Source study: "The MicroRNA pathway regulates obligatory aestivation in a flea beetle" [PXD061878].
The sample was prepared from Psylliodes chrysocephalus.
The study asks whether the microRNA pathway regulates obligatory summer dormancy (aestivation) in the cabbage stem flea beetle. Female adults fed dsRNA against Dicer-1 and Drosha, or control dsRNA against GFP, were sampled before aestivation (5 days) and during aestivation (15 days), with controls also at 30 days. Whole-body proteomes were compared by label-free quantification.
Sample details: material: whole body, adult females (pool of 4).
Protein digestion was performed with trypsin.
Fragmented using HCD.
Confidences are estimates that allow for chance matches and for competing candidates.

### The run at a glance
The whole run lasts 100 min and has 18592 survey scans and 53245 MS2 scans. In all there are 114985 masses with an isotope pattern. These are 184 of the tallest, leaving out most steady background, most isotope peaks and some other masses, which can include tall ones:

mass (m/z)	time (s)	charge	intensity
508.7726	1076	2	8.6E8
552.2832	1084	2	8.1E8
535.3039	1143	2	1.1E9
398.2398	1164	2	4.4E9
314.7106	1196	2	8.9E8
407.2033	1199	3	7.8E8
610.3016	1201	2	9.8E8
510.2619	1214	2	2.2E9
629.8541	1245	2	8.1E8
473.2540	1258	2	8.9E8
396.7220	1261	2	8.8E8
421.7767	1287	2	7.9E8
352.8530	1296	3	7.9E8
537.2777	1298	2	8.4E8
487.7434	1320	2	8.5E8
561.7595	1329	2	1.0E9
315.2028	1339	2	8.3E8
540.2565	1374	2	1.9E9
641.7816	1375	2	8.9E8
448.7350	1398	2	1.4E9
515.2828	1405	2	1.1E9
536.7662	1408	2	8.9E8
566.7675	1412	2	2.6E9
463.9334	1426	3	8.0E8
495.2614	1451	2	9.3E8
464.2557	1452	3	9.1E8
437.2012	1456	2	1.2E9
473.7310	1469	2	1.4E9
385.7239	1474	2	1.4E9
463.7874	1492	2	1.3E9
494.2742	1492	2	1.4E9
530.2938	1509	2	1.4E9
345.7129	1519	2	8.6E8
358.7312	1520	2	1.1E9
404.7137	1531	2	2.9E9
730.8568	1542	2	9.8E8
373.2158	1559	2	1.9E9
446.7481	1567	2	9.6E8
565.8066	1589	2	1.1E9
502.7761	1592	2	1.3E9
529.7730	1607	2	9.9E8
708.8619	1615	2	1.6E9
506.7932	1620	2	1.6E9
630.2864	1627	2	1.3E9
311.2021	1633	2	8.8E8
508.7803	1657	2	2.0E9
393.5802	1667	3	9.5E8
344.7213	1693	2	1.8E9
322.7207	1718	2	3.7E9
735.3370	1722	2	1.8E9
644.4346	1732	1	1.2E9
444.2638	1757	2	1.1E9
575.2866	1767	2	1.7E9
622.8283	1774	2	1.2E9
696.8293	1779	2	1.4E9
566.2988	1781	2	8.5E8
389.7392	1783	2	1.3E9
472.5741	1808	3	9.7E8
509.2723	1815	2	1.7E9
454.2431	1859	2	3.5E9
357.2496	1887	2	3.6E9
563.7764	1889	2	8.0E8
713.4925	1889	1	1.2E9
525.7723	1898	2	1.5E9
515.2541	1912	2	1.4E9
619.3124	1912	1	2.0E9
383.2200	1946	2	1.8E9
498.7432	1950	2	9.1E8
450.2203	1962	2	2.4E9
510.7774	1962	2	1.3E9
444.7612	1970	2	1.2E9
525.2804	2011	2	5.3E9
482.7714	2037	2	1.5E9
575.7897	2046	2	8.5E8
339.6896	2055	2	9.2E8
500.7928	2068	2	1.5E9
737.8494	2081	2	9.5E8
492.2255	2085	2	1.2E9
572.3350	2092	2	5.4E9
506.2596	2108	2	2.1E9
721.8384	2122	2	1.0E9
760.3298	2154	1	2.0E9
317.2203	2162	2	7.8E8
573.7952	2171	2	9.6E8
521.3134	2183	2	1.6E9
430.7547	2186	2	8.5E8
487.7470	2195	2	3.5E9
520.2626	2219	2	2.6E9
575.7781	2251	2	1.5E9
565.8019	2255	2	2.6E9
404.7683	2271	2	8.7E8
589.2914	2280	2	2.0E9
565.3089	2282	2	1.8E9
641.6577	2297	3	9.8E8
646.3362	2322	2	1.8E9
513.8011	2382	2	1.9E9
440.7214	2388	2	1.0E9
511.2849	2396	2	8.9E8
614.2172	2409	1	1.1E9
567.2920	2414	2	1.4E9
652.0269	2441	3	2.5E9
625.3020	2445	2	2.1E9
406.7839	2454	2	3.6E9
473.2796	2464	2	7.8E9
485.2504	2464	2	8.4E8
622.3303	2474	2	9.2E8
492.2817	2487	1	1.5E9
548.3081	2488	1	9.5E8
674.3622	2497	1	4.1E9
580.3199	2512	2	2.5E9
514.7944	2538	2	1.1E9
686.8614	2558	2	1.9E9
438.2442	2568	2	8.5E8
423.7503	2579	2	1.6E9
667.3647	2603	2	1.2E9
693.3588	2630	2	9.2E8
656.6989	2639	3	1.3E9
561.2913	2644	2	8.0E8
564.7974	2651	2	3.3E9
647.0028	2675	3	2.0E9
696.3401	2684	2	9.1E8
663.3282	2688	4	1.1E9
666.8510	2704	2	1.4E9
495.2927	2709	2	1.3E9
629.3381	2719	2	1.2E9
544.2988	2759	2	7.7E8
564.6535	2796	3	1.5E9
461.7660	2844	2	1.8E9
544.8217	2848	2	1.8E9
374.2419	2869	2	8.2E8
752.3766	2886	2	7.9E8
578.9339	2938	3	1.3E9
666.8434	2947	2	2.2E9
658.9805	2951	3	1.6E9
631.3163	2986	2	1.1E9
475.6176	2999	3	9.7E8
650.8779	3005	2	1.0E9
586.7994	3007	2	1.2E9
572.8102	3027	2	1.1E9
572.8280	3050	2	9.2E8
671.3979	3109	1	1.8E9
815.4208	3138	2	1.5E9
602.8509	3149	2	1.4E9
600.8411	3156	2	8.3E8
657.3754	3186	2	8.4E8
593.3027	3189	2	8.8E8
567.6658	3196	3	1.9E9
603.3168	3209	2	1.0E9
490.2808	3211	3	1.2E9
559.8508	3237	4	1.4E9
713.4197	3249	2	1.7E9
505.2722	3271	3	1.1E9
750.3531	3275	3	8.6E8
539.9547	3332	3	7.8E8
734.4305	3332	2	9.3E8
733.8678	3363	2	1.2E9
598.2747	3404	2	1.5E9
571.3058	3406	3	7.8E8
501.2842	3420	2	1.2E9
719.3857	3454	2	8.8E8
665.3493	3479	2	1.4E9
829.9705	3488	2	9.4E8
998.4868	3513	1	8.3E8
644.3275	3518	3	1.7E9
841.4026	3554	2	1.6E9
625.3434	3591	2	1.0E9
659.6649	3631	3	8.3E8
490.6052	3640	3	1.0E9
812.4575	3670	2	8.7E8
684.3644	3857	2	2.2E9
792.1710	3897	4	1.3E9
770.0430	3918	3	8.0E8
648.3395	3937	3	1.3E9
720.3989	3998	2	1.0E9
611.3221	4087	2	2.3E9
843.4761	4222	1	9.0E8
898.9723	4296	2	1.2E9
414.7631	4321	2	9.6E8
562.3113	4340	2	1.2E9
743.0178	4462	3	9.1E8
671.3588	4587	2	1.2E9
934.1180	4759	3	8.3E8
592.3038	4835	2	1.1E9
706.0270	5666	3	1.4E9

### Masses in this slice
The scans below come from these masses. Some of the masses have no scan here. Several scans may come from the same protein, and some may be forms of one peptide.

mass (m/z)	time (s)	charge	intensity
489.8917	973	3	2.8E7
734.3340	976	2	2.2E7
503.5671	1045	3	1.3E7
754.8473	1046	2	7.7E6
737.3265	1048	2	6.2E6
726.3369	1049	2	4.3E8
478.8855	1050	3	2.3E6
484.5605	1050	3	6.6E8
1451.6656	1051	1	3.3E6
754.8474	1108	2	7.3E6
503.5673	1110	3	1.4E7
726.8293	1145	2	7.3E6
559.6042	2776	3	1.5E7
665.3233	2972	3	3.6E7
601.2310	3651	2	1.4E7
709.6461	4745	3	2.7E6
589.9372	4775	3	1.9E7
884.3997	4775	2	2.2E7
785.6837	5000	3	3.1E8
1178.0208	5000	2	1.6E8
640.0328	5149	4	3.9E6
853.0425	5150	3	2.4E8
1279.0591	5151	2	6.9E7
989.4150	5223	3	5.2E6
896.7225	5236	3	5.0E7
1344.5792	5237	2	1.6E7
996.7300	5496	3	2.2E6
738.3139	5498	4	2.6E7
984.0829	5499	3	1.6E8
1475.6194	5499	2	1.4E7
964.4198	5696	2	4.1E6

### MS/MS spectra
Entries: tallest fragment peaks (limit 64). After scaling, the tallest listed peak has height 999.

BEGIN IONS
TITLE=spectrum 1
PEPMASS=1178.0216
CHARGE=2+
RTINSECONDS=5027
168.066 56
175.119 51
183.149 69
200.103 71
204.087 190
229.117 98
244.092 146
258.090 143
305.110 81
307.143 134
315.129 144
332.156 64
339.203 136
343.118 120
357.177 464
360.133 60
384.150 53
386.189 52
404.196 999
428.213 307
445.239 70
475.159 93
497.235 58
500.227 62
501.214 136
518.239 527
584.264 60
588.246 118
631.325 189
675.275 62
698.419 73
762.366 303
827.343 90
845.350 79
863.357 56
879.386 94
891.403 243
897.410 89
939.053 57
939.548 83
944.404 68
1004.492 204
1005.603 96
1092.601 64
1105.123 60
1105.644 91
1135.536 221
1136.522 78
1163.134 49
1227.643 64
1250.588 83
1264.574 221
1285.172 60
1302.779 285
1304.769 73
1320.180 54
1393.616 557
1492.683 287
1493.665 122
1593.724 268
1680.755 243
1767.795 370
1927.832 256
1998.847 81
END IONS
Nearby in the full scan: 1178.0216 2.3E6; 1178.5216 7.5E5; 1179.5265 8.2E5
Peaks accounted for: 307.14 y2 | 404.20 y3 | 518.24 y4 | 631.33 y5 | 762.37 y6 | 891.40 y7 | 1004.49 y8 | 1135.54 y9 | 1264.57 y10 | 1393.62 y11 | 1492.68 y12 | 1593.72 y13 | 1680.76 y14 | 1767.80 y15 | 1927.83 y16 | 1998.85 y17 | 229.12 b2 | 357.18 b3 | 428.21 b4 | 588.25 b5 | 675.28 b6 | 863.36 b8 | 386.19 y3-H2O | 500.23 y4-H2O | 501.21 y4-NH3 | 845.35 b8-H2O | 944.40 b9-H2O | 200.10 internal QA | 244.09 internal DQ | 258.09 internal PC[Carbamidomethyl] | 315.13 internal DQA | 360.13 internal QAC[Carbamidomethyl] | 475.16 internal DQAC[Carbamidomethyl]
Possible peptides: {"IDQAC[Carbamidomethyl]SSTVEEMLEMLNPC[Carbamidomethyl]K": 0.99}

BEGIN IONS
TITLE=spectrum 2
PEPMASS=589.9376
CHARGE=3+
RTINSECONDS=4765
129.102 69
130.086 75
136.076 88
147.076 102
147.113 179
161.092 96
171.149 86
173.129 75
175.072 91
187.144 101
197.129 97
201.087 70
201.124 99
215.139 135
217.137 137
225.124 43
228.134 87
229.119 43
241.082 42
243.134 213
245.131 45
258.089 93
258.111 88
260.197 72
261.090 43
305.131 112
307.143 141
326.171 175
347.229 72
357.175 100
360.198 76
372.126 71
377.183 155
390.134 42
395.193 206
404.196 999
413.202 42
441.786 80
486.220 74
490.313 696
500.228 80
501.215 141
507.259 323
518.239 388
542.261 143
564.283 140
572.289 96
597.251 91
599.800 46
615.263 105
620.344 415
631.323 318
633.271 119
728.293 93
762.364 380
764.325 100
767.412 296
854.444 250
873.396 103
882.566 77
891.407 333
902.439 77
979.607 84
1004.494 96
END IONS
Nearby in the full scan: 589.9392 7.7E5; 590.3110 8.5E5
Compared with scan 1, the neutral mass is about 587.24 Da lighter. Shared peaks include scan 1's y2, y3, y4, y5, y6, y7 and y8.
Peaks accounted for: 147.11 y1 | 307.14 y2 | 404.20 y3 | 518.24 y4 | 631.32 y5 | 762.36 y6 | 891.41 y7 | 1004.49 y8 | 175.07 b2 | 633.27 b6 | 129.10 y1-H2O | 130.09 y1-NH3 | 500.23 y4-H2O | 501.22 y4-NH3 | 873.40 y7-H2O | 258.11 b3-H2O | 357.18 b4-H2O | 486.22 b5-H2O | 615.26 b6-H2O | 147.08 a2 | 173.13 internal TV-CO | 201.12 internal TV | 215.14 internal LE-CO | 217.14 internal ML-CO | 225.12 internal LE-H2O | 228.13 internal LN | 229.12 internal VE | 243.13 internal LE | 245.13 internal ML | 258.09 internal PC[Carbamidomethyl] | 261.09 internal EM | 390.13 internal EEM
Possible peptides: {"SSTVEEMLEMLNPC[Carbamidomethyl]K": 0.99}

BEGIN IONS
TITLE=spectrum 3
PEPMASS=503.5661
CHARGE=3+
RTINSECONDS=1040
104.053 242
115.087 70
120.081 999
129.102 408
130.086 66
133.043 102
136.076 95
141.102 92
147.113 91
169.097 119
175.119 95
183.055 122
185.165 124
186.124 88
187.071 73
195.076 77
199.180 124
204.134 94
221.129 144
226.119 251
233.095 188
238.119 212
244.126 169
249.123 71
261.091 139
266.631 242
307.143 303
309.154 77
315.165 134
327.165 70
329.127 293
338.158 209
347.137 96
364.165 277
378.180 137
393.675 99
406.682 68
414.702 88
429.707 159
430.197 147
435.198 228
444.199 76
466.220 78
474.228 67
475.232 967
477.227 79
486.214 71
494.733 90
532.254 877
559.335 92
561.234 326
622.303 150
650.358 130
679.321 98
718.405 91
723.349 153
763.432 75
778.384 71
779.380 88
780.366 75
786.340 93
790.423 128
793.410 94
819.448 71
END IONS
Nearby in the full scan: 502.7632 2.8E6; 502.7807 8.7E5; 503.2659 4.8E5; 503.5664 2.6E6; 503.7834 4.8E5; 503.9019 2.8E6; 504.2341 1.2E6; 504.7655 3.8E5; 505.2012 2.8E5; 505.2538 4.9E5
Peaks accounted for: 147.11 y1 | 307.14 y2 | 378.18 y3 | 475.23 y4 | 238.12 y4 2+ | 622.30 y5 | 723.35 y6 | 561.23 b4 | 786.34 b6 | 393.68 b6 2+ | 444.20 b7 2+ | 129.10 y1-H2O | 130.09 y1-NH3 | 466.22 y8-NH3 2+ | 435.20 b7-H2O 2+ | 141.10 internal PA-CO | 169.10 internal PA | 221.13 internal TF-CO | 226.12 internal PQ | 249.12 internal TF | 309.15 internal PQT-H2O | 327.17 internal PQT | 329.13 internal PAC[Carbamidomethyl] | 104.05 imm. M | 120.08 imm. F | 133.04 imm. C(cam)
Possible peptides: {"[Carbamidomethyl]-MEKDPQTFPAC[Carbamidomethyl]K": 0.30, "MEK[Carbamidomethyl]DPQTFPAC[Carbamidomethyl]K": 0.25, "MEKD[Carbamidomethyl]PQTFPAC[Carbamidomethyl]K": 0.15}

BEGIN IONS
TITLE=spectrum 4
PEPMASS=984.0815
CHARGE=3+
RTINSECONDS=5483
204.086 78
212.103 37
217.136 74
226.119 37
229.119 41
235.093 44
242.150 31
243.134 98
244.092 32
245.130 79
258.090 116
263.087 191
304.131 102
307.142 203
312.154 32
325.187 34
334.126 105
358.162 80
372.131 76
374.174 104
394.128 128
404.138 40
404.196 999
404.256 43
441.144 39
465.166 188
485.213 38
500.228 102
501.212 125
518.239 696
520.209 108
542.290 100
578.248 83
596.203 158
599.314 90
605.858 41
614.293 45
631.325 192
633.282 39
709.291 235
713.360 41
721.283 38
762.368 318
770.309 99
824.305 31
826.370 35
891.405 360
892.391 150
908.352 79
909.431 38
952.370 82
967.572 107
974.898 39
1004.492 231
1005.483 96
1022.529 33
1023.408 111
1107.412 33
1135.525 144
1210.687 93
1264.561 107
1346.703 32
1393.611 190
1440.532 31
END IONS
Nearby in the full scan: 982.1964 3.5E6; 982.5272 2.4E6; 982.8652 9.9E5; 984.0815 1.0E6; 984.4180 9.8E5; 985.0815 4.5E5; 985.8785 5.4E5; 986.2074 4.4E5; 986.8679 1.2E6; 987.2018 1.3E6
Relative to scan 1, this peptide measures about 595.19 Da heavier. Recurring here: scan 1's y4, y5, y6, y7, y8, y9, y10 and y11. Moved by the same mass: that scan's b2 to 824.31 (b7 here), b3 to 952.37 (b8 here), b4 to 1023.41 (b9 here).
Peaks accounted for: 307.14 y2 | 404.20 y3 | 518.24 y4 | 631.33 y5 | 762.37 y6 | 891.41 y7 | 1004.49 y8 | 1135.53 y9 | 1264.56 y10 | 1393.61 y11 | 263.09 b2 | 394.13 b3 | 465.17 b4 | 596.20 b5 | 709.29 b6 | 824.31 b7 | 952.37 b8 | 1023.41 b9 | 500.23 y4-H2O | 501.21 y4-NH3 | 614.29 y5-NH3 | 1440.53 b13-H2O | 235.09 a2 | 212.10 internal NP | 217.14 internal MI-CO | 229.12 internal ID | 243.13 internal LE | 244.09 internal DQ | 245.13 internal MI | 258.09 internal PC[Carbamidomethyl] | 325.19 internal LNP | 334.13 internal MMA | 358.16 internal VEE | 372.13 internal NPC[Carbamidomethyl] | 374.17 internal EML | 485.21 internal LNPC[Carbamidomethyl]
Possible peptides: {"MMMAMIDQAC[Carbamidomethyl]SSTVEEMLEMLNPC[Carbamidomethyl]K": 0.99}

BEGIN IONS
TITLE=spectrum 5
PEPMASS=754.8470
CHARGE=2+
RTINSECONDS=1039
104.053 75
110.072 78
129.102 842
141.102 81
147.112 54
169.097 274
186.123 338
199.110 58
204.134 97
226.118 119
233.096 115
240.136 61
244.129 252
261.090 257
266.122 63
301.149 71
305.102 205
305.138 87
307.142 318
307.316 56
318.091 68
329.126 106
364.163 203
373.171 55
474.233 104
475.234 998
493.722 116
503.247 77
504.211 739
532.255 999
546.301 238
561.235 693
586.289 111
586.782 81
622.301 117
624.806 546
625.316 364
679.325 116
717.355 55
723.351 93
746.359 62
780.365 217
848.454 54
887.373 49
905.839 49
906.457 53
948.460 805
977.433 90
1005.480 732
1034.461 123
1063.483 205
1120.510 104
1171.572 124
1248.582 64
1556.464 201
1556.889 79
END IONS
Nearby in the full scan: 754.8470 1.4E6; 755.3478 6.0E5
Peaks accounted for: 147.11 y1 | 307.14 y2 | 475.23 y4 | 622.30 y5 | 723.35 y6 | 948.46 y8 | 1063.48 y9 | 532.26 y9 2+ | 624.81 y10 2+ | 261.09 b2 | 561.24 b4 | 1034.46 b8 | 129.10 y1-H2O | 233.10 a2 | 141.10 internal PA-CO | 169.10 internal PA | 226.12 internal PQ | 301.15 internal K[Carbamidomethyl]D | 329.13 internal PAC[Carbamidomethyl] | 474.23 internal PQTF | 104.05 imm. M
Possible peptides: {"MEK[Carbamidomethyl]DPQTFPAC[Carbamidomethyl]K": 0.55, "MEKD[Carbamidomethyl]PQTFPAC[Carbamidomethyl]K": 0.10}

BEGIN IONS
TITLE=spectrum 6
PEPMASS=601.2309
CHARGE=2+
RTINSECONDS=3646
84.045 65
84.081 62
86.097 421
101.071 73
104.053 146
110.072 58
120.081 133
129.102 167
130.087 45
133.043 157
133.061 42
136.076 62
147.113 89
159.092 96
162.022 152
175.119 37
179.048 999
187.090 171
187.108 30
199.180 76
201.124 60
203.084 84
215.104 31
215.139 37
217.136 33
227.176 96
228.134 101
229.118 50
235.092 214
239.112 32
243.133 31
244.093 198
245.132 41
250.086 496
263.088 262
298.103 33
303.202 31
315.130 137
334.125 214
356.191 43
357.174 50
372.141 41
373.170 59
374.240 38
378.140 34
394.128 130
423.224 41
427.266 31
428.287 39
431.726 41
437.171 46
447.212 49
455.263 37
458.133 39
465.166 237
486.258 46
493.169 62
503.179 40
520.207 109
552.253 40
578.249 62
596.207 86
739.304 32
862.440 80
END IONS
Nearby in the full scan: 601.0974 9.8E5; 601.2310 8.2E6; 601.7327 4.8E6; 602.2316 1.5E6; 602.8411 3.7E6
Against scan 4, the neutral mass is about 1748.78 Da lighter. Shared peaks include scan 4's b2, b3, b4 and b5.
Peaks accounted for: 179.05 y1 | 250.09 y2 | 378.14 y3 | 493.17 y4 | 263.09 b2 | 394.13 b3 | 465.17 b4 | 596.21 b5 | 235.09 a2 | 437.17 a4 | 201.12 internal ID-CO | 203.08 internal MA | 217.14 internal MI-CO | 229.12 internal ID | 244.09 internal DQ | 245.13 internal MI | 315.13 internal DQA | 334.13 internal MMA | 357.17 internal IDQ | 447.21 internal MAMI | 84.05 imm. Q-NH3 | 86.10 imm. L/I | 101.07 imm. Q | 104.05 imm. M | 133.04 imm. C(cam)
Possible peptides: {"MMMAMIDQAC[Carbamidomethyl]": 0.99}

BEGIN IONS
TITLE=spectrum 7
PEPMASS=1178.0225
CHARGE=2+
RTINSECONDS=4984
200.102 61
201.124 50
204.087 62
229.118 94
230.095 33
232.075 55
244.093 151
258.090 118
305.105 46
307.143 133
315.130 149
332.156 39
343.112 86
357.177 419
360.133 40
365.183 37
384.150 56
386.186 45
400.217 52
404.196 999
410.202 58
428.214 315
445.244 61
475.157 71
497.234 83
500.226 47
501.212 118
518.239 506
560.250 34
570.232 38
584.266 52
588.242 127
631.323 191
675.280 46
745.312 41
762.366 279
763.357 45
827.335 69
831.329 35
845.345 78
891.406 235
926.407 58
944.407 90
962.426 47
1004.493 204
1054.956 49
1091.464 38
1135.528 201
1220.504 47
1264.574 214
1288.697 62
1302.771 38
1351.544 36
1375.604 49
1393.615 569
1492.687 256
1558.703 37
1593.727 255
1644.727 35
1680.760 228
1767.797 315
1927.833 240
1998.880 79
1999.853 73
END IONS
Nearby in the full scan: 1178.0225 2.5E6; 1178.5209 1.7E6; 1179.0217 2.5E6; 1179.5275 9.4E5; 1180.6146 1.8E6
Same precursor as scan 1. The peaks in common include scan 1's y10, y11, y12, y13, y14, y15, y16 and y17.
Peaks accounted for: 307.14 y2 | 404.20 y3 | 518.24 y4 | 631.32 y5 | 762.37 y6 | 891.41 y7 | 1004.49 y8 | 1135.53 y9 | 1264.57 y10 | 1393.62 y11 | 1492.69 y12 | 1593.73 y13 | 1680.76 y14 | 1767.80 y15 | 1927.83 y16 | 1998.88 y17 | 229.12 b2 | 357.18 b3 | 428.21 b4 | 588.24 b5 | 675.28 b6 | 962.43 b9 | 1091.46 b10 | 1220.50 b11 | 1351.54 b12 | 386.19 y3-H2O | 500.23 y4-H2O | 501.21 y4-NH3 | 1375.60 y11-H2O | 1054.96 y18-H2O 2+ | 410.20 b4-H2O | 570.23 b5-H2O | 845.35 b8-H2O | 944.41 b9-H2O | 201.12 a2 | 400.22 a4 | 560.25 a5 | 200.10 internal QA | 230.10 internal PC[Carbamidomethyl]-CO | 232.08 internal AC[Carbamidomethyl] | 244.09 internal DQ | 258.09 internal PC[Carbamidomethyl] | 315.13 internal DQA | 360.13 internal QAC[Carbamidomethyl] | 475.16 internal DQAC[Carbamidomethyl]
Possible peptides: {"IDQAC[Carbamidomethyl]SSTVEEMLEMLNPC[Carbamidomethyl]K": 0.99}

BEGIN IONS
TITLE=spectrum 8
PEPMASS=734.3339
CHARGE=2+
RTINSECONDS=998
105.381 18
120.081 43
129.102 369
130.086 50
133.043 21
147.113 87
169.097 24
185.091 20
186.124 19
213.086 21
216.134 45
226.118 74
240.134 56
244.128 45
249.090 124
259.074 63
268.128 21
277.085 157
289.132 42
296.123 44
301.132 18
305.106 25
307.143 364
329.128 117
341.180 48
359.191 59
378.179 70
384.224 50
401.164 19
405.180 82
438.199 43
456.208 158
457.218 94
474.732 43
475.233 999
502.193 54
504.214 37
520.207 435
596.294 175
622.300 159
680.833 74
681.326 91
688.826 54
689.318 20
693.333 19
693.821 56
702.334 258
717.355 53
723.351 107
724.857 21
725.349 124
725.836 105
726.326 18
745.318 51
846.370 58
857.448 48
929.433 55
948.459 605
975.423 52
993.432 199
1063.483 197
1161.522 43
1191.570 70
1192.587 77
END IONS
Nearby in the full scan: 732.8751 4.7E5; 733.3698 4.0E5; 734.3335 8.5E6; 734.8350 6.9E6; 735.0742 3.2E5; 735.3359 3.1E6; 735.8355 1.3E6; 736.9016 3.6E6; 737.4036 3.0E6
Peaks accounted for: 147.11 y1 | 307.14 y2 | 378.18 y3 | 475.23 y4 | 622.30 y5 | 723.35 y6 | 948.46 y8 | 474.73 y8 2+ | 1063.48 y9 | 596.29 y10 2+ | 277.09 b2 | 405.18 b3 | 520.21 b4 | 745.32 b6 | 846.37 b7 | 993.43 b8 | 1161.52 b10 | 129.10 y1-H2O | 130.09 y1-NH3 | 289.13 y2-H2O | 457.22 y4-H2O | 213.09 b2-CH4SO | 259.07 b2-H2O | 341.18 b3-CH4SO | 456.21 b4-CH4SO | 502.19 b4-H2O | 929.43 b8-CH4SO | 975.42 b8-H2O | 249.09 a2 | 702.33 precursor-CH4SO 2+ | 169.10 internal PA | 216.13 internal KD-CO | 226.12 internal PQ | 244.13 internal KD | 329.13 internal PAC[Carbamidomethyl] | 120.08 imm. F | 133.04 imm. C(cam)
Possible peptides: {"M[Oxidation]EKDPQTFPAC[Carbamidomethyl]K": 0.99}

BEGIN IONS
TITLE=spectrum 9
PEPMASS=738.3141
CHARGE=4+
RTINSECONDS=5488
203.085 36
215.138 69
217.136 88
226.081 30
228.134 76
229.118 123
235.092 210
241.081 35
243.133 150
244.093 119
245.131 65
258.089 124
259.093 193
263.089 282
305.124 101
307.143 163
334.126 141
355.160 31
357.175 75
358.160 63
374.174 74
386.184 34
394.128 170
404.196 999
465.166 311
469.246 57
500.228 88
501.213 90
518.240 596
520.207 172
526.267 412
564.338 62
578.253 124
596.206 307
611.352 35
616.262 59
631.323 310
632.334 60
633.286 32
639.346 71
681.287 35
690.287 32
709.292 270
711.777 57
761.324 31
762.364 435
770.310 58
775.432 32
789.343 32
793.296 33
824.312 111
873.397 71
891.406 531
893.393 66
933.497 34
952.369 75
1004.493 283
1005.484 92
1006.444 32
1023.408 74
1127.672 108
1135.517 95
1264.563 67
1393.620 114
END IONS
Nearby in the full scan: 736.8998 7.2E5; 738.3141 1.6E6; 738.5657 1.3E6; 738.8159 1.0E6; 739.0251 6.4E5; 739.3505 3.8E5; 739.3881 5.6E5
Same neutral mass as scan 4, in a different charge state and at about the same time. The peaks in common include scan 4's y4, y5, y6, y7, y8, y9, y10 and y11.
Peaks accounted for: 307.14 y2 | 404.20 y3 | 518.24 y4 | 631.32 y5 | 762.36 y6 | 891.41 y7 | 1004.49 y8 | 1135.52 y9 | 1264.56 y10 | 1393.62 y11 | 263.09 b2 | 394.13 b3 | 465.17 b4 | 596.21 b5 | 709.29 b6 | 824.31 b7 | 952.37 b8 | 1023.41 b9 | 386.18 y3-H2O | 500.23 y4-H2O | 501.21 y4-NH3 | 873.40 y7-H2O | 235.09 a2 | 203.09 internal MA | 215.14 internal LE-CO | 217.14 internal MI-CO | 228.13 internal LN | 229.12 internal ID | 241.08 internal EE-H2O | 243.13 internal LE | 244.09 internal DQ | 245.13 internal MI | 258.09 internal PC[Carbamidomethyl] | 259.09 internal EE | 334.13 internal MMA | 357.18 internal IDQ | 358.16 internal VEE | 374.17 internal EML
Possible peptides: {"MMMAMIDQAC[Carbamidomethyl]SSTVEEMLEMLNPC[Carbamidomethyl]K": 0.99}

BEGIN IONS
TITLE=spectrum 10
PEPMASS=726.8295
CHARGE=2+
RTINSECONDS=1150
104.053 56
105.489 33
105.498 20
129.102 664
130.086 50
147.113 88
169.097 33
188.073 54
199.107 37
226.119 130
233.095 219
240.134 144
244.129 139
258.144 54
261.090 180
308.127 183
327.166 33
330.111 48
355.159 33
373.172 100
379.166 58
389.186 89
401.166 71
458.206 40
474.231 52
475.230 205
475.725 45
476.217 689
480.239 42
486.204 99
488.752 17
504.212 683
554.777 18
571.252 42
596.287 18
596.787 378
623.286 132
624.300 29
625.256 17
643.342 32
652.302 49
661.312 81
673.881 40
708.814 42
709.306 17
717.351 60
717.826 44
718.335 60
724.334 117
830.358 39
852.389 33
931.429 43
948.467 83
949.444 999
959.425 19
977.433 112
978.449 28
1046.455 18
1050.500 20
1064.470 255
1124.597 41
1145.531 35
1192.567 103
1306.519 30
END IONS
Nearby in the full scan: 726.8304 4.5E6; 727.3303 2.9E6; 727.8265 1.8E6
Peaks accounted for: -
Possible peptides: none found

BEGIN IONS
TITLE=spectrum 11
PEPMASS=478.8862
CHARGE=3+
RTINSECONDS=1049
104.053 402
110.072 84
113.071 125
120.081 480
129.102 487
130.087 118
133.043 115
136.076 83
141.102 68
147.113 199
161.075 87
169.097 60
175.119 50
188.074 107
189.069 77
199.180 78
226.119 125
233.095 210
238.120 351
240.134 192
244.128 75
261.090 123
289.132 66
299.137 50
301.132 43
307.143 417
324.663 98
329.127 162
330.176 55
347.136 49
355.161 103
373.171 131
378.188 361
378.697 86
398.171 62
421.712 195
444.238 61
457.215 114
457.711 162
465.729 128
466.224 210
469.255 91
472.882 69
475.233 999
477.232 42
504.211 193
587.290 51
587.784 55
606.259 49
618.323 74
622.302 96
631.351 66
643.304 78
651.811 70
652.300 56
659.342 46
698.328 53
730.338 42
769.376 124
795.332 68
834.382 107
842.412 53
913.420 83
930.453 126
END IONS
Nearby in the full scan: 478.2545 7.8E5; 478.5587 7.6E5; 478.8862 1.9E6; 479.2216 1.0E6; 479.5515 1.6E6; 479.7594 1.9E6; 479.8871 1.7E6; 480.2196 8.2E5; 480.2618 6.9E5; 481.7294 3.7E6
Against scan 8, the neutral mass is about 33.02 Da lighter. Recurring here: scan 8's y1, y2, y4 and y5.
Peaks accounted for: 147.11 y1 | 307.14 y2 | 475.23 y4 | 238.12 y4 2+ | 622.30 y5 | 834.38 y7 | 466.22 y8 2+ | 587.78 y10 2+ | 652.30 y11 2+ | 261.09 b2 | 504.21 b4 | 129.10 y1-H2O | 130.09 y1-NH3 | 289.13 y2-H2O | 913.42 y8-H2O | 457.22 y8-H2O 2+ | 457.71 y8-NH3 2+ | 643.30 y11-H2O 2+ | 795.33 b7-H2O | 398.17 b7-H2O 2+ | 233.10 a2 | 472.88 precursor-H2O 3+ | 141.10 internal PA-CO | 169.10 internal PA | 244.13 internal KD | 329.13 internal PAC[Carbamidomethyl] | 355.16 internal EKD-H2O | 373.17 internal EKD | 104.05 imm. M | 120.08 imm. F | 133.04 imm. C(cam)
Possible peptides: {"MEKDPQ[Ammonia-loss]TFPAC[Carbamidomethyl]K": 0.70}

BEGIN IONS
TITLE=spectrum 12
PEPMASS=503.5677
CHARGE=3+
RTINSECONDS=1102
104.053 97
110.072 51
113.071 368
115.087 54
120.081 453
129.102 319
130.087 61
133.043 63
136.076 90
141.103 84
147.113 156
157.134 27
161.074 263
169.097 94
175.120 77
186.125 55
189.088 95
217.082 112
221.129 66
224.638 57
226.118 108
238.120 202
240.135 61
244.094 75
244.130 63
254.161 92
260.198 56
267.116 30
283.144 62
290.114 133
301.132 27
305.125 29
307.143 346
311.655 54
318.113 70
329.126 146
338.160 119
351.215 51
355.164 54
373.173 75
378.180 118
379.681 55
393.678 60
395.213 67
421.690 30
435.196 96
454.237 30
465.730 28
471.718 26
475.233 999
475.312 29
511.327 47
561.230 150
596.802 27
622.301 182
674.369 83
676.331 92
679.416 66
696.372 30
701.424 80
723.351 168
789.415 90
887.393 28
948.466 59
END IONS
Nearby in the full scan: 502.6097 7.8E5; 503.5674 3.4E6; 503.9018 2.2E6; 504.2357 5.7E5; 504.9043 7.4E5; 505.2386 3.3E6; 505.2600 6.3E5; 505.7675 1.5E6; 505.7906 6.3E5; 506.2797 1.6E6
Compared with scan 8, the neutral mass is about 41.03 Da heavier. The peaks in common include scan 8's y1, y2, y3, y4, y5, y6 and y8. Shifted by that mass: scan 8's b2 to 318.11, b4 to 561.23, b7 to 887.39.
Peaks accounted for: 147.11 y1 | 307.14 y2 | 378.18 y3 | 475.23 y4 | 238.12 y4 2+ | 622.30 y5 | 311.66 y5 2+ | 723.35 y6 | 948.47 y8 | 318.11 b2 | 561.23 b4 | 393.68 b6 2+ | 887.39 b7 | 129.10 y1-H2O | 130.09 y1-NH3 | 465.73 y8-H2O 2+ | 435.20 b7-H2O 2+ | 161.07 a1 | 290.11 a2 | 141.10 internal PA-CO | 169.10 internal PA | 226.12 internal PQ | 244.13 internal KD | 329.13 internal PAC[Carbamidomethyl] | 355.16 internal EKD-H2O | 373.17 internal EKD | 104.05 imm. M | 120.08 imm. F | 133.04 imm. C(cam)
Possible peptides: {"[Carbamidomethyl]-MEKDPQTFPAC[Carbamidomethyl]K": 0.70}

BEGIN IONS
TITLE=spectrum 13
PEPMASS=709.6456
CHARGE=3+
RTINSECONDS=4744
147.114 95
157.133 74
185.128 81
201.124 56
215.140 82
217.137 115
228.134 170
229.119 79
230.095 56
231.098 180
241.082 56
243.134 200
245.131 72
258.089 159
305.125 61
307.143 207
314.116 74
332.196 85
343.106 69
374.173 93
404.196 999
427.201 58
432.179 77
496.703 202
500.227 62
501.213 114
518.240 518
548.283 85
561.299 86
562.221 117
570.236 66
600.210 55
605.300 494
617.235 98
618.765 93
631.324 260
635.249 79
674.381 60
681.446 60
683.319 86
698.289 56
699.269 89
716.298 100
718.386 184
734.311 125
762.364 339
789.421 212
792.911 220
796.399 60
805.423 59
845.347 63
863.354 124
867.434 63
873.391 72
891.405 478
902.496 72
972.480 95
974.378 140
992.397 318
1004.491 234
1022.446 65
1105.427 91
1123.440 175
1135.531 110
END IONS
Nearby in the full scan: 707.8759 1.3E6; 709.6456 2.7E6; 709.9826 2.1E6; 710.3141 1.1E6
Compared with scan 1, this peptide measures about 228.11 Da lighter. Recurring here: scan 1's y2, y3, y4, y5, y6, y7, y8 and y9. Shifted by that mass: that scan's b8 to 635.25 (b6 here).
Peaks accounted for: 147.11 y1 | 307.14 y2 | 404.20 y3 | 518.24 y4 | 631.32 y5 | 762.36 y6 | 891.41 y7 | 1004.49 y8 | 1135.53 y9 | 635.25 b6 | 734.31 b7 | 863.35 b8 | 992.40 b9 | 1123.44 b10 | 500.23 y4-H2O | 501.21 y4-NH3 | 873.39 y7-H2O | 343.11 b3-NH3 | 617.24 b6-H2O | 716.30 b7-H2O | 845.35 b8-H2O | 1105.43 b10-H2O | 201.12 internal TV | 215.14 internal LE-CO | 217.14 internal ML-CO | 228.13 internal LN | 229.12 internal VE | 230.10 internal PC[Carbamidomethyl]-CO | 243.13 internal LE | 245.13 internal ML | 258.09 internal PC[Carbamidomethyl] | 374.17 internal EML
Possible peptides: {"QAC[Carbamidomethyl]SSTVEEMLEMLNPC[Carbamidomethyl]K": 0.99}

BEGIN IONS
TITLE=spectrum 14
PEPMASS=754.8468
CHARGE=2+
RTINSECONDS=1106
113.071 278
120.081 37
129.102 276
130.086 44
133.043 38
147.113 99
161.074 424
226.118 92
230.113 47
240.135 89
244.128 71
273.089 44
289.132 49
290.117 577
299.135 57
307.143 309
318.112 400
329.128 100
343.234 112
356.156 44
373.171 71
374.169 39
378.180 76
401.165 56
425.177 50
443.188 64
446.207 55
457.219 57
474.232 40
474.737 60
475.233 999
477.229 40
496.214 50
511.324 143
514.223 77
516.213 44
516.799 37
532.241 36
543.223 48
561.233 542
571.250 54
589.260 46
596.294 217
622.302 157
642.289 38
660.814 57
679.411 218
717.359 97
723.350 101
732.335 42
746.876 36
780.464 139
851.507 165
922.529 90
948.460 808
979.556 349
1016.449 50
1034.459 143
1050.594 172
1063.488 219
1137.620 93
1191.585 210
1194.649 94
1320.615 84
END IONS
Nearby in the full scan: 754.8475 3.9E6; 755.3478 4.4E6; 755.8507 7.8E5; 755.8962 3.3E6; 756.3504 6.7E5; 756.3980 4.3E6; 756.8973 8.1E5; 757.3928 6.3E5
Relative to scan 8, the neutral mass is about 41.03 Da heavier. Recurring here: that scan's y3, y4, y5, y6, y8, y8 2+, y9 and y10 2+. Moved by the same mass: scan 8's b2 to 318.11, b3 to 446.21, b4 to 561.23, b8 to 1034.46.
Peaks accounted for: 147.11 y1 | 307.14 y2 | 378.18 y3 | 475.23 y4 | 622.30 y5 | 723.35 y6 | 948.46 y8 | 474.74 y8 2+ | 1063.49 y9 | 1191.59 y10 | 596.29 y10 2+ | 1320.62 y11 | 660.81 y11 2+ | 318.11 b2 | 446.21 b3 | 561.23 b4 | 1034.46 b8 | 129.10 y1-H2O | 130.09 y1-NH3 | 289.13 y2-H2O | 543.22 b4-H2O | 1016.45 b8-H2O | 161.07 a1 | 290.12 a2 | 226.12 internal PQ | 230.11 internal QT | 244.13 internal KD | 329.13 internal PAC[Carbamidomethyl] | 373.17 internal EKD | 474.23 internal PQTF | 120.08 imm. F | 133.04 imm. C(cam)
Possible peptides: {"[Carbamidomethyl]-MEKDPQTFPAC[Carbamidomethyl]K": 0.85}

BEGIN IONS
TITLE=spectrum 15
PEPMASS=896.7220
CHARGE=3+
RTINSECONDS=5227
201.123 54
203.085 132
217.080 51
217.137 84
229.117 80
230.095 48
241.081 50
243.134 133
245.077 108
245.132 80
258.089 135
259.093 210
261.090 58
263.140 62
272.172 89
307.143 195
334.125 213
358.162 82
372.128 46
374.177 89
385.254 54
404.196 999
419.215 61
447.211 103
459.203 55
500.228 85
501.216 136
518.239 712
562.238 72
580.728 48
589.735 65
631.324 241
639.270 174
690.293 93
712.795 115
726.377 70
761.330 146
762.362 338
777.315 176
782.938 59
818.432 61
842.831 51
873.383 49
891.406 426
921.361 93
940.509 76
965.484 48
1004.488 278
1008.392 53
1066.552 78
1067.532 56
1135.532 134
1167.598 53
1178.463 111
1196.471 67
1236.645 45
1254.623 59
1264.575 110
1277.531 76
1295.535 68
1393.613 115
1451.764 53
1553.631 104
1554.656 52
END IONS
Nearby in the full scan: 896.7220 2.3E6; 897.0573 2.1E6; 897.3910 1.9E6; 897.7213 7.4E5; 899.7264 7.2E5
Relative to scan 4, the neutral mass is about 262.08 Da lighter. The peaks in common include scan 4's y4, y5, y6, y7, y8, y9, y10 and y11. Moved by the same mass: that scan's b4 to 203.09 (b2 here), b5 to 334.13 (b3 here), b6 to 447.21 (b4 here), b7 to 562.24 (b5 here), b8 to 690.29 (b6 here).
Peaks accounted for: 307.14 y2 | 404.20 y3 | 518.24 y4 | 631.32 y5 | 762.36 y6 | 891.41 y7 | 1004.49 y8 | 1135.53 y9 | 1264.58 y10 | 1393.61 y11 | 203.09 b2 | 334.13 b3 | 447.21 b4 | 562.24 b5 | 690.29 b6 | 761.33 b7 | 921.36 b8 | 1008.39 b9 | 1196.47 b11 | 1295.54 b12 | 1553.63 b14 | 500.23 y4-H2O | 501.22 y4-NH3 | 1178.46 b11-H2O | 1277.53 b12-H2O | 419.22 a4 | 201.12 internal TV | 217.14 internal MI-CO | 229.12 internal ID | 230.10 internal PC[Carbamidomethyl]-CO | 241.08 internal EE-H2O | 243.13 internal LE | 245.13 internal MI | 258.09 internal PC[Carbamidomethyl] | 259.09 internal EE | 261.09 internal EM | 358.16 internal VEE | 374.18 internal EML
Possible peptides: {"MAMIDQAC[Carbamidomethyl]SSTVEEMLEMLNPC[Carbamidomethyl]K": 0.99}

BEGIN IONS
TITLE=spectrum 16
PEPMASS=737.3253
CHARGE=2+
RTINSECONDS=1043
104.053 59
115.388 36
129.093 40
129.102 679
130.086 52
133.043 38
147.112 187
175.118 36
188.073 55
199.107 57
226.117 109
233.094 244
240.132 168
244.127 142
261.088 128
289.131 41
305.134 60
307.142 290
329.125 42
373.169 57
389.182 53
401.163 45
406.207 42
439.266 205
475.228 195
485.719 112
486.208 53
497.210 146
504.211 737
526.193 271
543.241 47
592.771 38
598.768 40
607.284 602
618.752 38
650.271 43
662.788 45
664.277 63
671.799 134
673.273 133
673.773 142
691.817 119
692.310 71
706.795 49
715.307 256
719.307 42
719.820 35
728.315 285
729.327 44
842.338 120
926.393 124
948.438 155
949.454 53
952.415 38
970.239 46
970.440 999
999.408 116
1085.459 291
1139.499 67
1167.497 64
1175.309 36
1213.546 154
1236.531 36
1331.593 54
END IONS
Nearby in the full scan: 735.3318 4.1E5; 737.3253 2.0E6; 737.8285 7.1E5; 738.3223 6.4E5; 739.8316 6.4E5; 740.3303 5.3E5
Peaks accounted for: -
Possible peptides: no peptide assigned

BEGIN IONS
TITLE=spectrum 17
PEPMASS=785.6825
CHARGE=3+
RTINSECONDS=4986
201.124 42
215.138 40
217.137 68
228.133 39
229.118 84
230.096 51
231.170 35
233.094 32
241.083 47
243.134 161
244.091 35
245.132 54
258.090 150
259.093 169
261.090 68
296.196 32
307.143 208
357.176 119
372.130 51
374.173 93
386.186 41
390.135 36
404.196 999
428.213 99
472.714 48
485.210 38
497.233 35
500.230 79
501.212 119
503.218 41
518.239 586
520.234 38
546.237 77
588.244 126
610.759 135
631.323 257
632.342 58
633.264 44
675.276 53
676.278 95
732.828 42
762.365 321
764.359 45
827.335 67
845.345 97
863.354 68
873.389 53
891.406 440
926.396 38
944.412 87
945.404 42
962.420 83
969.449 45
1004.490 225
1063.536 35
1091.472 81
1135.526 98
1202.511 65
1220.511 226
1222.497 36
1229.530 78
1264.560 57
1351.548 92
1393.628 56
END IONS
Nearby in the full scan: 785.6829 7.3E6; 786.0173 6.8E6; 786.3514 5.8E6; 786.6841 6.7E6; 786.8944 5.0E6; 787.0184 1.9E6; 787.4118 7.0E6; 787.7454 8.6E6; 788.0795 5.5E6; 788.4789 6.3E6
Same neutral mass as scan 1, in a different charge state. The peaks in common include scan 1's y2, y3, y4, y5, y6, y7, y8 and y9.
Peaks accounted for: 307.14 y2 | 404.20 y3 | 518.24 y4 | 631.32 y5 | 762.37 y6 | 891.41 y7 | 1004.49 y8 | 1135.53 y9 | 229.12 b2 | 357.18 b3 | 428.21 b4 | 588.24 b5 | 675.28 b6 | 863.35 b8 | 962.42 b9 | 1091.47 b10 | 1220.51 b11 | 1351.55 b12 | 386.19 y3-H2O | 500.23 y4-H2O | 501.21 y4-NH3 | 873.39 y7-H2O | 845.35 b8-H2O | 944.41 b9-H2O | 945.40 b9-NH3 | 201.12 a2 | 215.14 internal LE-CO | 217.14 internal ML-CO | 228.13 internal LN | 230.10 internal PC[Carbamidomethyl]-CO | 233.09 internal EM-CO | 241.08 internal EE-H2O | 243.13 internal LE | 244.09 internal DQ | 245.13 internal ML | 258.09 internal PC[Carbamidomethyl] | 259.09 internal EE | 261.09 internal EM | 372.13 internal NPC[Carbamidomethyl] | 374.17 internal EML | 390.14 internal EEM | 503.22 internal EEML
Possible peptides: {"IDQAC[Carbamidomethyl]SSTVEEMLEMLNPC[Carbamidomethyl]K": 0.99}

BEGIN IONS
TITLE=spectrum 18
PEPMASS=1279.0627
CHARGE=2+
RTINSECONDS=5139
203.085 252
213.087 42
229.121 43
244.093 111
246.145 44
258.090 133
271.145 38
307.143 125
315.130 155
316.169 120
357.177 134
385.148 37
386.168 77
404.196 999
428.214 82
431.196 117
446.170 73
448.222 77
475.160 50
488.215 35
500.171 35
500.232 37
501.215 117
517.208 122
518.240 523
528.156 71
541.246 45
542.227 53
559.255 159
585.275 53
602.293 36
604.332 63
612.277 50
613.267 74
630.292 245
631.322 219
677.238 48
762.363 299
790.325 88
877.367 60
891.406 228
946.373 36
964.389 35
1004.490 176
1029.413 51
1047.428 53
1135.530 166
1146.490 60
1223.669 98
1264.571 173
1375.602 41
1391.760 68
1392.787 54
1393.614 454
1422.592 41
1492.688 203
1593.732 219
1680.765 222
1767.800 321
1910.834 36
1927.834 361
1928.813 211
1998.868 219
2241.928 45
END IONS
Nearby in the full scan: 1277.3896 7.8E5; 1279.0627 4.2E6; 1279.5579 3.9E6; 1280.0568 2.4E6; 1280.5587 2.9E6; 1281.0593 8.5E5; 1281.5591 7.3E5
Relative to scan 15, this peptide measures about 131.03 Da lighter. The peaks in common include scan 15's y4, y5, y6, y7, y8, y9, y10 and y11. Shifted by that mass: that scan's b3 to 203.09 (b2 here), b4 to 316.17 (b3 here), b5 to 431.20 (b4 here), b6 to 559.26 (b5 here), b7 to 630.29 (b6 here).
Peaks accounted for: 307.14 y2 | 404.20 y3 | 518.24 y4 | 631.32 y5 | 762.36 y6 | 891.41 y7 | 1004.49 y8 | 1135.53 y9 | 1264.57 y10 | 1393.61 y11 | 1492.69 y12 | 1593.73 y13 | 1680.77 y14 | 1767.80 y15 | 1927.83 y16 | 1998.87 y17 | 2241.93 y19 | 203.09 b2 | 316.17 b3 | 431.20 b4 | 559.26 b5 | 630.29 b6 | 790.33 b7 | 964.39 b9 | 1422.59 b13 | 500.23 y4-H2O | 501.22 y4-NH3 | 1375.60 y11-H2O | 541.25 b5-H2O | 542.23 b5-NH3 | 612.28 b6-H2O | 613.27 b6-NH3 | 946.37 b9-H2O | 1047.43 b10-H2O | 1146.49 b11-H2O | 602.29 a6 | 244.09 internal DQ | 258.09 internal PC[Carbamidomethyl] | 315.13 internal DQA | 357.18 internal IDQ | 428.21 internal IDQA | 475.16 internal DQAC[Carbamidomethyl] | 488.22 internal MIDQ
Possible peptides: {"AMIDQAC[Carbamidomethyl]SSTVEEMLEMLNPC[Carbamidomethyl]K": 0.99}

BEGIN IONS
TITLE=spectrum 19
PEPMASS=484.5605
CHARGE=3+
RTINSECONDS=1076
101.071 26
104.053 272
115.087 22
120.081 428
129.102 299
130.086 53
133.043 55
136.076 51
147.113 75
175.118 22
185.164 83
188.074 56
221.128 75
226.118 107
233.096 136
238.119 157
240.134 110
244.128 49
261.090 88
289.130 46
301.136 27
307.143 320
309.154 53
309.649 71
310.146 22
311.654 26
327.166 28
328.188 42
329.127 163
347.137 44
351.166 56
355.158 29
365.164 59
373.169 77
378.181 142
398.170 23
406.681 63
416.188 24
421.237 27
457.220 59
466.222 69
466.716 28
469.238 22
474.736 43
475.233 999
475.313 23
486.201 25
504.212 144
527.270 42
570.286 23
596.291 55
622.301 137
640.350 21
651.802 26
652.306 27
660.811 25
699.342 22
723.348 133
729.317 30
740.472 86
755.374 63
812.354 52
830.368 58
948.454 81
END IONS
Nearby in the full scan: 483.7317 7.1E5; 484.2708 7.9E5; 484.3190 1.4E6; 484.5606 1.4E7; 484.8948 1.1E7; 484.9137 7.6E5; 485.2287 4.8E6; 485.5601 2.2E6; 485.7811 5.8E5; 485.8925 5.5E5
Against scan 14, the neutral mass is about 57.02 Da lighter. Recurring here: scan 14's y3, y4, y5, y6, y8, y8 2+, y10 2+ and y11 2+. Shifted by that mass: scan 14's b2 to 261.09, b4 to 504.21.
Peaks accounted for: 147.11 y1 | 307.14 y2 | 378.18 y3 | 475.23 y4 | 238.12 y4 2+ | 622.30 y5 | 311.65 y5 2+ | 723.35 y6 | 948.45 y8 | 474.74 y8 2+ | 596.29 y10 2+ | 660.81 y11 2+ | 261.09 b2 | 504.21 b4 | 301.14 b5 2+ | 729.32 b6 | 365.16 b6 2+ | 830.37 b7 | 129.10 y1-H2O | 130.09 y1-NH3 | 289.13 y2-H2O | 457.22 y4-H2O | 466.22 y8-NH3 2+ | 651.80 y11-H2O 2+ | 652.31 y11-NH3 2+ | 486.20 b4-H2O | 812.35 b7-H2O | 406.68 b7-H2O 2+ | 233.10 a2 | 226.12 internal PQ | 244.13 internal KD | 309.15 internal PQT-H2O | 327.17 internal PQT | 329.13 internal PAC[Carbamidomethyl] | 355.16 internal EKD-H2O | 373.17 internal EKD | 469.24 internal KDPQ | 101.07 imm. Q | 104.05 imm. M | 120.08 imm. F | 133.04 imm. C(cam)
Possible peptides: {"MEKDPQTFPAC[Carbamidomethyl]K": 0.99}

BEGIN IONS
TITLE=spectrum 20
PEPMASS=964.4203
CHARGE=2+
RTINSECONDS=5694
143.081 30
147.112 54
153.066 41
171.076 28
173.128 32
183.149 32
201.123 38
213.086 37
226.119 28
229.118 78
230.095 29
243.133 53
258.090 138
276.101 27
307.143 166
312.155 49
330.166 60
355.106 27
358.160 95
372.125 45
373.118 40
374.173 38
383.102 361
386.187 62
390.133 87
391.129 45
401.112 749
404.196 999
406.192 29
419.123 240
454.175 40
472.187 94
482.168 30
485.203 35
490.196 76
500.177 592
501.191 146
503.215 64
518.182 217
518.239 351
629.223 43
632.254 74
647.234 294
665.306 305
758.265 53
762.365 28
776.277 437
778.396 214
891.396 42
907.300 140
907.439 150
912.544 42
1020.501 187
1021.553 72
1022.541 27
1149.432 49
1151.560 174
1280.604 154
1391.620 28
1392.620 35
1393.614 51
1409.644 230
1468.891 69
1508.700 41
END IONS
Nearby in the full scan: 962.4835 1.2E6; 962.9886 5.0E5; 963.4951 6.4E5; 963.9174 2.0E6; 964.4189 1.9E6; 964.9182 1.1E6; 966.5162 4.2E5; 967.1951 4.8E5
Compared with scan 2, this peptide measures about 160.04 Da heavier. Recurring here: scan 2's y1, y2, y3, y4 and y6.
Peaks accounted for: 147.11 y1 | 307.14 y2 | 404.20 y3 | 518.24 y4 | 762.37 y6 | 1393.61 y11 | 386.19 y3-H2O | 312.16 internal TVE-H2O | 330.17 internal TVE | 358.16 internal VEE | 372.13 internal EEM-H2O | 374.17 internal EML | 390.13 internal EEM | 503.22 internal EEML
Possible peptides: {"C[Carbamidomethyl]SSTVEEMLEMLNPC[Carbamidomethyl]K": 0.85}

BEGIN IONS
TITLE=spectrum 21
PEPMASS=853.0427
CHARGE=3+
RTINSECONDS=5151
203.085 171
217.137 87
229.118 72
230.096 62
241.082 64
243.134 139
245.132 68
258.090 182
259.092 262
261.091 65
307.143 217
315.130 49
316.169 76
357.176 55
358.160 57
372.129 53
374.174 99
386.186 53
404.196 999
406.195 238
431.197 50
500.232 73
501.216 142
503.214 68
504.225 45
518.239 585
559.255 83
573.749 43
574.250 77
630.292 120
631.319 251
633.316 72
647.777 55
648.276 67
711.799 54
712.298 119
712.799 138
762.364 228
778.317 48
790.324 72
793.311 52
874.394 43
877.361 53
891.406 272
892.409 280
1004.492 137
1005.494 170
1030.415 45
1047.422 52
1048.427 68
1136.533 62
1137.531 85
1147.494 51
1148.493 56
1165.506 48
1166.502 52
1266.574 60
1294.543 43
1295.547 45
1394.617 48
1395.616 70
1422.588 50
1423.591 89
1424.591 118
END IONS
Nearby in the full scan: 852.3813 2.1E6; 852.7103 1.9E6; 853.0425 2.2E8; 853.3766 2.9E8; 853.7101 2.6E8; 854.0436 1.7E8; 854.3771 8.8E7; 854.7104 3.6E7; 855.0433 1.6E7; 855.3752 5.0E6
The same neutral mass as scan 18, in a different charge state and at about the same time. The peaks in common include that scan's b13, y2, y3, y4, y5, y6, y7 and y8.
Peaks accounted for: 307.14 y2 | 404.20 y3 | 518.24 y4 | 631.32 y5 | 762.36 y6 | 891.41 y7 | 1004.49 y8 | 203.09 b2 | 316.17 b3 | 431.20 b4 | 559.26 b5 | 630.29 b6 | 790.32 b7 | 877.36 b8 | 1422.59 b13 | 386.19 y3-H2O | 500.23 y4-H2O | 501.22 y4-NH3 | 1047.42 b10-H2O | 217.14 internal MI-CO | 229.12 internal ID | 230.10 internal PC[Carbamidomethyl]-CO | 241.08 internal EE-H2O | 243.13 internal LE | 245.13 internal MI | 258.09 internal PC[Carbamidomethyl] | 259.09 internal EE | 261.09 internal EM | 315.13 internal DQA | 357.18 internal IDQ | 358.16 internal VEE | 374.17 internal EML | 503.21 internal EEML | 892.41 y7 iso1 | 1005.49 y8 iso1
Possible peptides: {"AMIDQAC[Carbamidomethyl]SSTVEEMLEMLNPC[Carbamidomethyl]K": 0.99}

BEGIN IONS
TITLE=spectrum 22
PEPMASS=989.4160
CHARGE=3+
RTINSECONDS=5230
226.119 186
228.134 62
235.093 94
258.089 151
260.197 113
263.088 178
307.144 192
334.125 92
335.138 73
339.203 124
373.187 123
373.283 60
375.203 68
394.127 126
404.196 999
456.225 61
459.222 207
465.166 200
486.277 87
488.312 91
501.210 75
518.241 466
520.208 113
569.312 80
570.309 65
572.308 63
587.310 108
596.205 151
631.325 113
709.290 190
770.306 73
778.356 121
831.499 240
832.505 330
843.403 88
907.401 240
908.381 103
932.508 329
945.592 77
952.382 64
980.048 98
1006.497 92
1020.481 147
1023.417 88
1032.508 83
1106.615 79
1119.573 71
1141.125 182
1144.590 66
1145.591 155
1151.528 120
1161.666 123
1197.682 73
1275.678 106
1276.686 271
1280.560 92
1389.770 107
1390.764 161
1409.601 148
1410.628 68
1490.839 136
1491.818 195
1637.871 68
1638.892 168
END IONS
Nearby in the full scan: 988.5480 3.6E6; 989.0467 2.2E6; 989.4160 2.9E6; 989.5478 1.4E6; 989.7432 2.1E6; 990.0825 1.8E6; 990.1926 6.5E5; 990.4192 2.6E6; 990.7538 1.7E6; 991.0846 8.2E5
Against scan 9, the neutral mass is about 16.00 Da heavier. Shared peaks include that scan's b5, b6, b8, b9, y2, y3, y4 and y5. Moved by the same mass: that scan's y6 to 778.36, y7 to 907.40, y8 to 1020.48, y9 to 1151.53, y10 to 1280.56.
Peaks accounted for: 307.14 y2 | 404.20 y3 | 518.24 y4 | 631.33 y5 | 778.36 y6 | 907.40 y7 | 1020.48 y8 | 1151.53 y9 | 1280.56 y10 | 1409.60 y11 | 263.09 b2 | 394.13 b3 | 465.17 b4 | 596.21 b5 | 709.29 b6 | 952.38 b8 | 1023.42 b9 | 501.21 y4-NH3 | 843.40 y7-CH4SO | 235.09 a2 | 228.13 internal LN | 258.09 internal PC[Carbamidomethyl] | 334.13 internal MMA
Possible peptides: {"MMMAMIDQAC[Carbamidomethyl]SSTVEEMLEM[Oxidation]LNPC[Carbamidomethyl]K": 0.99}

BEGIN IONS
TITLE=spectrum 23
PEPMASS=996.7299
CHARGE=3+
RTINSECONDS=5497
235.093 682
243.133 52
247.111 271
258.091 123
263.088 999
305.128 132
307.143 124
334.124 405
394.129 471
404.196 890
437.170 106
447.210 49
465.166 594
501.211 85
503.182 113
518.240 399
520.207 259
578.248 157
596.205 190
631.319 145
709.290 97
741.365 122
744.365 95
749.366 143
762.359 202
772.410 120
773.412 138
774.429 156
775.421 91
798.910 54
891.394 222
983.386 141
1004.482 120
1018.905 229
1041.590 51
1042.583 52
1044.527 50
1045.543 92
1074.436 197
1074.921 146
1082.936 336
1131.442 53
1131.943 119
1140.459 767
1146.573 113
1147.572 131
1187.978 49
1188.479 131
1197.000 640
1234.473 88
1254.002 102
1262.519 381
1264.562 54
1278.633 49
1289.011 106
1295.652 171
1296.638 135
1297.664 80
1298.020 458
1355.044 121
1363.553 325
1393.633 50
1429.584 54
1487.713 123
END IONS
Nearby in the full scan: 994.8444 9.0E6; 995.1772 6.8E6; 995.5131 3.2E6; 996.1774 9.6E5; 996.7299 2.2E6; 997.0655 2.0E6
Compared with scan 9, this peptide measures about 37.94 Da heavier. The peaks in common include scan 9's y2, y3, y4, y5, y6, y7, y8 and y10.
Peaks accounted for: 307.14 y2 | 404.20 y3 | 518.24 y4 | 631.32 y5 | 762.36 y6 | 891.39 y7 | 1004.48 y8 | 1264.56 y10 | 983.39 y16 2+ | 1018.91 y17 2+ | 1082.94 y18 2+ | 1140.46 y19 2+ | 1197.00 y20 2+ | 1262.52 y21 2+ | 1298.02 y22 2+ | 1363.55 y23 2+ | 263.09 b2 | 394.13 b3 | 465.17 b4 | 596.21 b5 | 709.29 b6 | 501.21 y4-NH3 | 1074.44 y18-NH3 2+ | 1131.44 y19-H2O 2+ | 1131.94 y19-NH3 2+ | 1187.98 y20-H2O 2+ | 1188.48 y20-NH3 2+ | 1254.00 y21-NH3 2+ | 1289.01 y22-H2O 2+ | 1355.04 y23-NH3 2+ | 235.09 a2 | 437.17 a4 | 243.13 internal LE | 258.09 internal PC[Carbamidomethyl] | 334.12 internal MMA | 447.21 internal MAMI
Possible peptides: {"MMMAMIDQAC[Carbamidomethyl]SSTVEEMLEMLNPC[Carbamidomethyl]K + a calcium ion in place of two protons (+37.947 Da) (site open)": 0.90}

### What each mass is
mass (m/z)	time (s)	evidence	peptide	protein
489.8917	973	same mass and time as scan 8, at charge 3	M[Oxidation]EKDPQTFPAC[Carbamidomethyl]K	Uncharacterized protein (A0A9P0CMK9)
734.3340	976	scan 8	M[Oxidation]EKDPQTFPAC[Carbamidomethyl]K	Uncharacterized protein (A0A9P0CMK9)
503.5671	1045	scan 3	[Carbamidomethyl]-MEKDPQTFPAC[Carbamidomethyl]K (only a guess)	Uncharacterized protein (A0A9P0CMK9), if the peptide is right
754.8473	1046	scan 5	MEK[Carbamidomethyl]DPQTFPAC[Carbamidomethyl]K (uncertain)	Uncharacterized protein (A0A9P0CMK9), if the peptide is right
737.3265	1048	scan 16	unassigned	-
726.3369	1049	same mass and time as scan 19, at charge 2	MEKDPQTFPAC[Carbamidomethyl]K	Uncharacterized protein (A0A9P0CMK9)
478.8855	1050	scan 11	MEKDPQ[Ammonia-loss]TFPAC[Carbamidomethyl]K (uncertain)	Uncharacterized protein (A0A9P0CMK9), if the peptide is right
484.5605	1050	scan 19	MEKDPQTFPAC[Carbamidomethyl]K	Uncharacterized protein (A0A9P0CMK9)
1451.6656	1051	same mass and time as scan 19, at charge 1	MEKDPQTFPAC[Carbamidomethyl]K	Uncharacterized protein (A0A9P0CMK9)
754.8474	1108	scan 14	[Carbamidomethyl]-MEKDPQTFPAC[Carbamidomethyl]K	Uncharacterized protein (A0A9P0CMK9)
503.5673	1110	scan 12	[Carbamidomethyl]-MEKDPQTFPAC[Carbamidomethyl]K (uncertain)	Uncharacterized protein (A0A9P0CMK9), if the peptide is right
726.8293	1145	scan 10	unassigned	-
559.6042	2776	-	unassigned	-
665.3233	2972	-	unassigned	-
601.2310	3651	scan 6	MMMAMIDQAC[Carbamidomethyl]	Uncharacterized protein (A0A9P0CMK9)
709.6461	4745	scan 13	QAC[Carbamidomethyl]SSTVEEMLEMLNPC[Carbamidomethyl]K	Uncharacterized protein (A0A9P0CMK9)
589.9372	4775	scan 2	SSTVEEMLEMLNPC[Carbamidomethyl]K	Uncharacterized protein (A0A9P0CMK9)
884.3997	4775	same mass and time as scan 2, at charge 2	SSTVEEMLEMLNPC[Carbamidomethyl]K	Uncharacterized protein (A0A9P0CMK9)
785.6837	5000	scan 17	IDQAC[Carbamidomethyl]SSTVEEMLEMLNPC[Carbamidomethyl]K	Uncharacterized protein (A0A9P0CMK9)
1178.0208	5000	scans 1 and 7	IDQAC[Carbamidomethyl]SSTVEEMLEMLNPC[Carbamidomethyl]K	Uncharacterized protein (A0A9P0CMK9)
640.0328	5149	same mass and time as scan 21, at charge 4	AMIDQAC[Carbamidomethyl]SSTVEEMLEMLNPC[Carbamidomethyl]K	Uncharacterized protein (A0A9P0CMK9)
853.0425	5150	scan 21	AMIDQAC[Carbamidomethyl]SSTVEEMLEMLNPC[Carbamidomethyl]K	Uncharacterized protein (A0A9P0CMK9)
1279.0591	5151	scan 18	AMIDQAC[Carbamidomethyl]SSTVEEMLEMLNPC[Carbamidomethyl]K	Uncharacterized protein (A0A9P0CMK9)
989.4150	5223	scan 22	MMMAMIDQAC[Carbamidomethyl]SSTVEEMLEM[Oxidation]LNPC[Carbamidomethyl]K	Uncharacterized protein (A0A9P0CMK9)
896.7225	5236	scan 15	MAMIDQAC[Carbamidomethyl]SSTVEEMLEMLNPC[Carbamidomethyl]K	Uncharacterized protein (A0A9P0CMK9)
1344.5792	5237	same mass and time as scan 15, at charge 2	MAMIDQAC[Carbamidomethyl]SSTVEEMLEMLNPC[Carbamidomethyl]K	Uncharacterized protein (A0A9P0CMK9)
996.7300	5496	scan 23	MMMAMIDQAC[Carbamidomethyl]SSTVEEMLEMLNPC[Carbamidomethyl]K + a calcium ion in place of two protons (+37.947 Da) (site open)	Uncharacterized protein (A0A9P0CMK9)
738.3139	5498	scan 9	MMMAMIDQAC[Carbamidomethyl]SSTVEEMLEMLNPC[Carbamidomethyl]K	Uncharacterized protein (A0A9P0CMK9)
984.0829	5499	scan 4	MMMAMIDQAC[Carbamidomethyl]SSTVEEMLEMLNPC[Carbamidomethyl]K	Uncharacterized protein (A0A9P0CMK9)
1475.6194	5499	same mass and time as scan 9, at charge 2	MMMAMIDQAC[Carbamidomethyl]SSTVEEMLEMLNPC[Carbamidomethyl]K	Uncharacterized protein (A0A9P0CMK9)
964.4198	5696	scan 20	C[Carbamidomethyl]SSTVEEMLEMLNPC[Carbamidomethyl]K	Uncharacterized protein (A0A9P0CMK9)

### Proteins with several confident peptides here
- Scans 1, 2, 4, 6, 7, 8, 9, 13, 14, 15, 17, 18, 19, 20, 21, 22 and 23: 9 peptides of Uncharacterized protein (PSYICH_LOCUS2983, A0A9P0CMK9). These scans cover residues 126-162 of its 230 residues. Scans 3, 5, 11 and 12 may belong here too.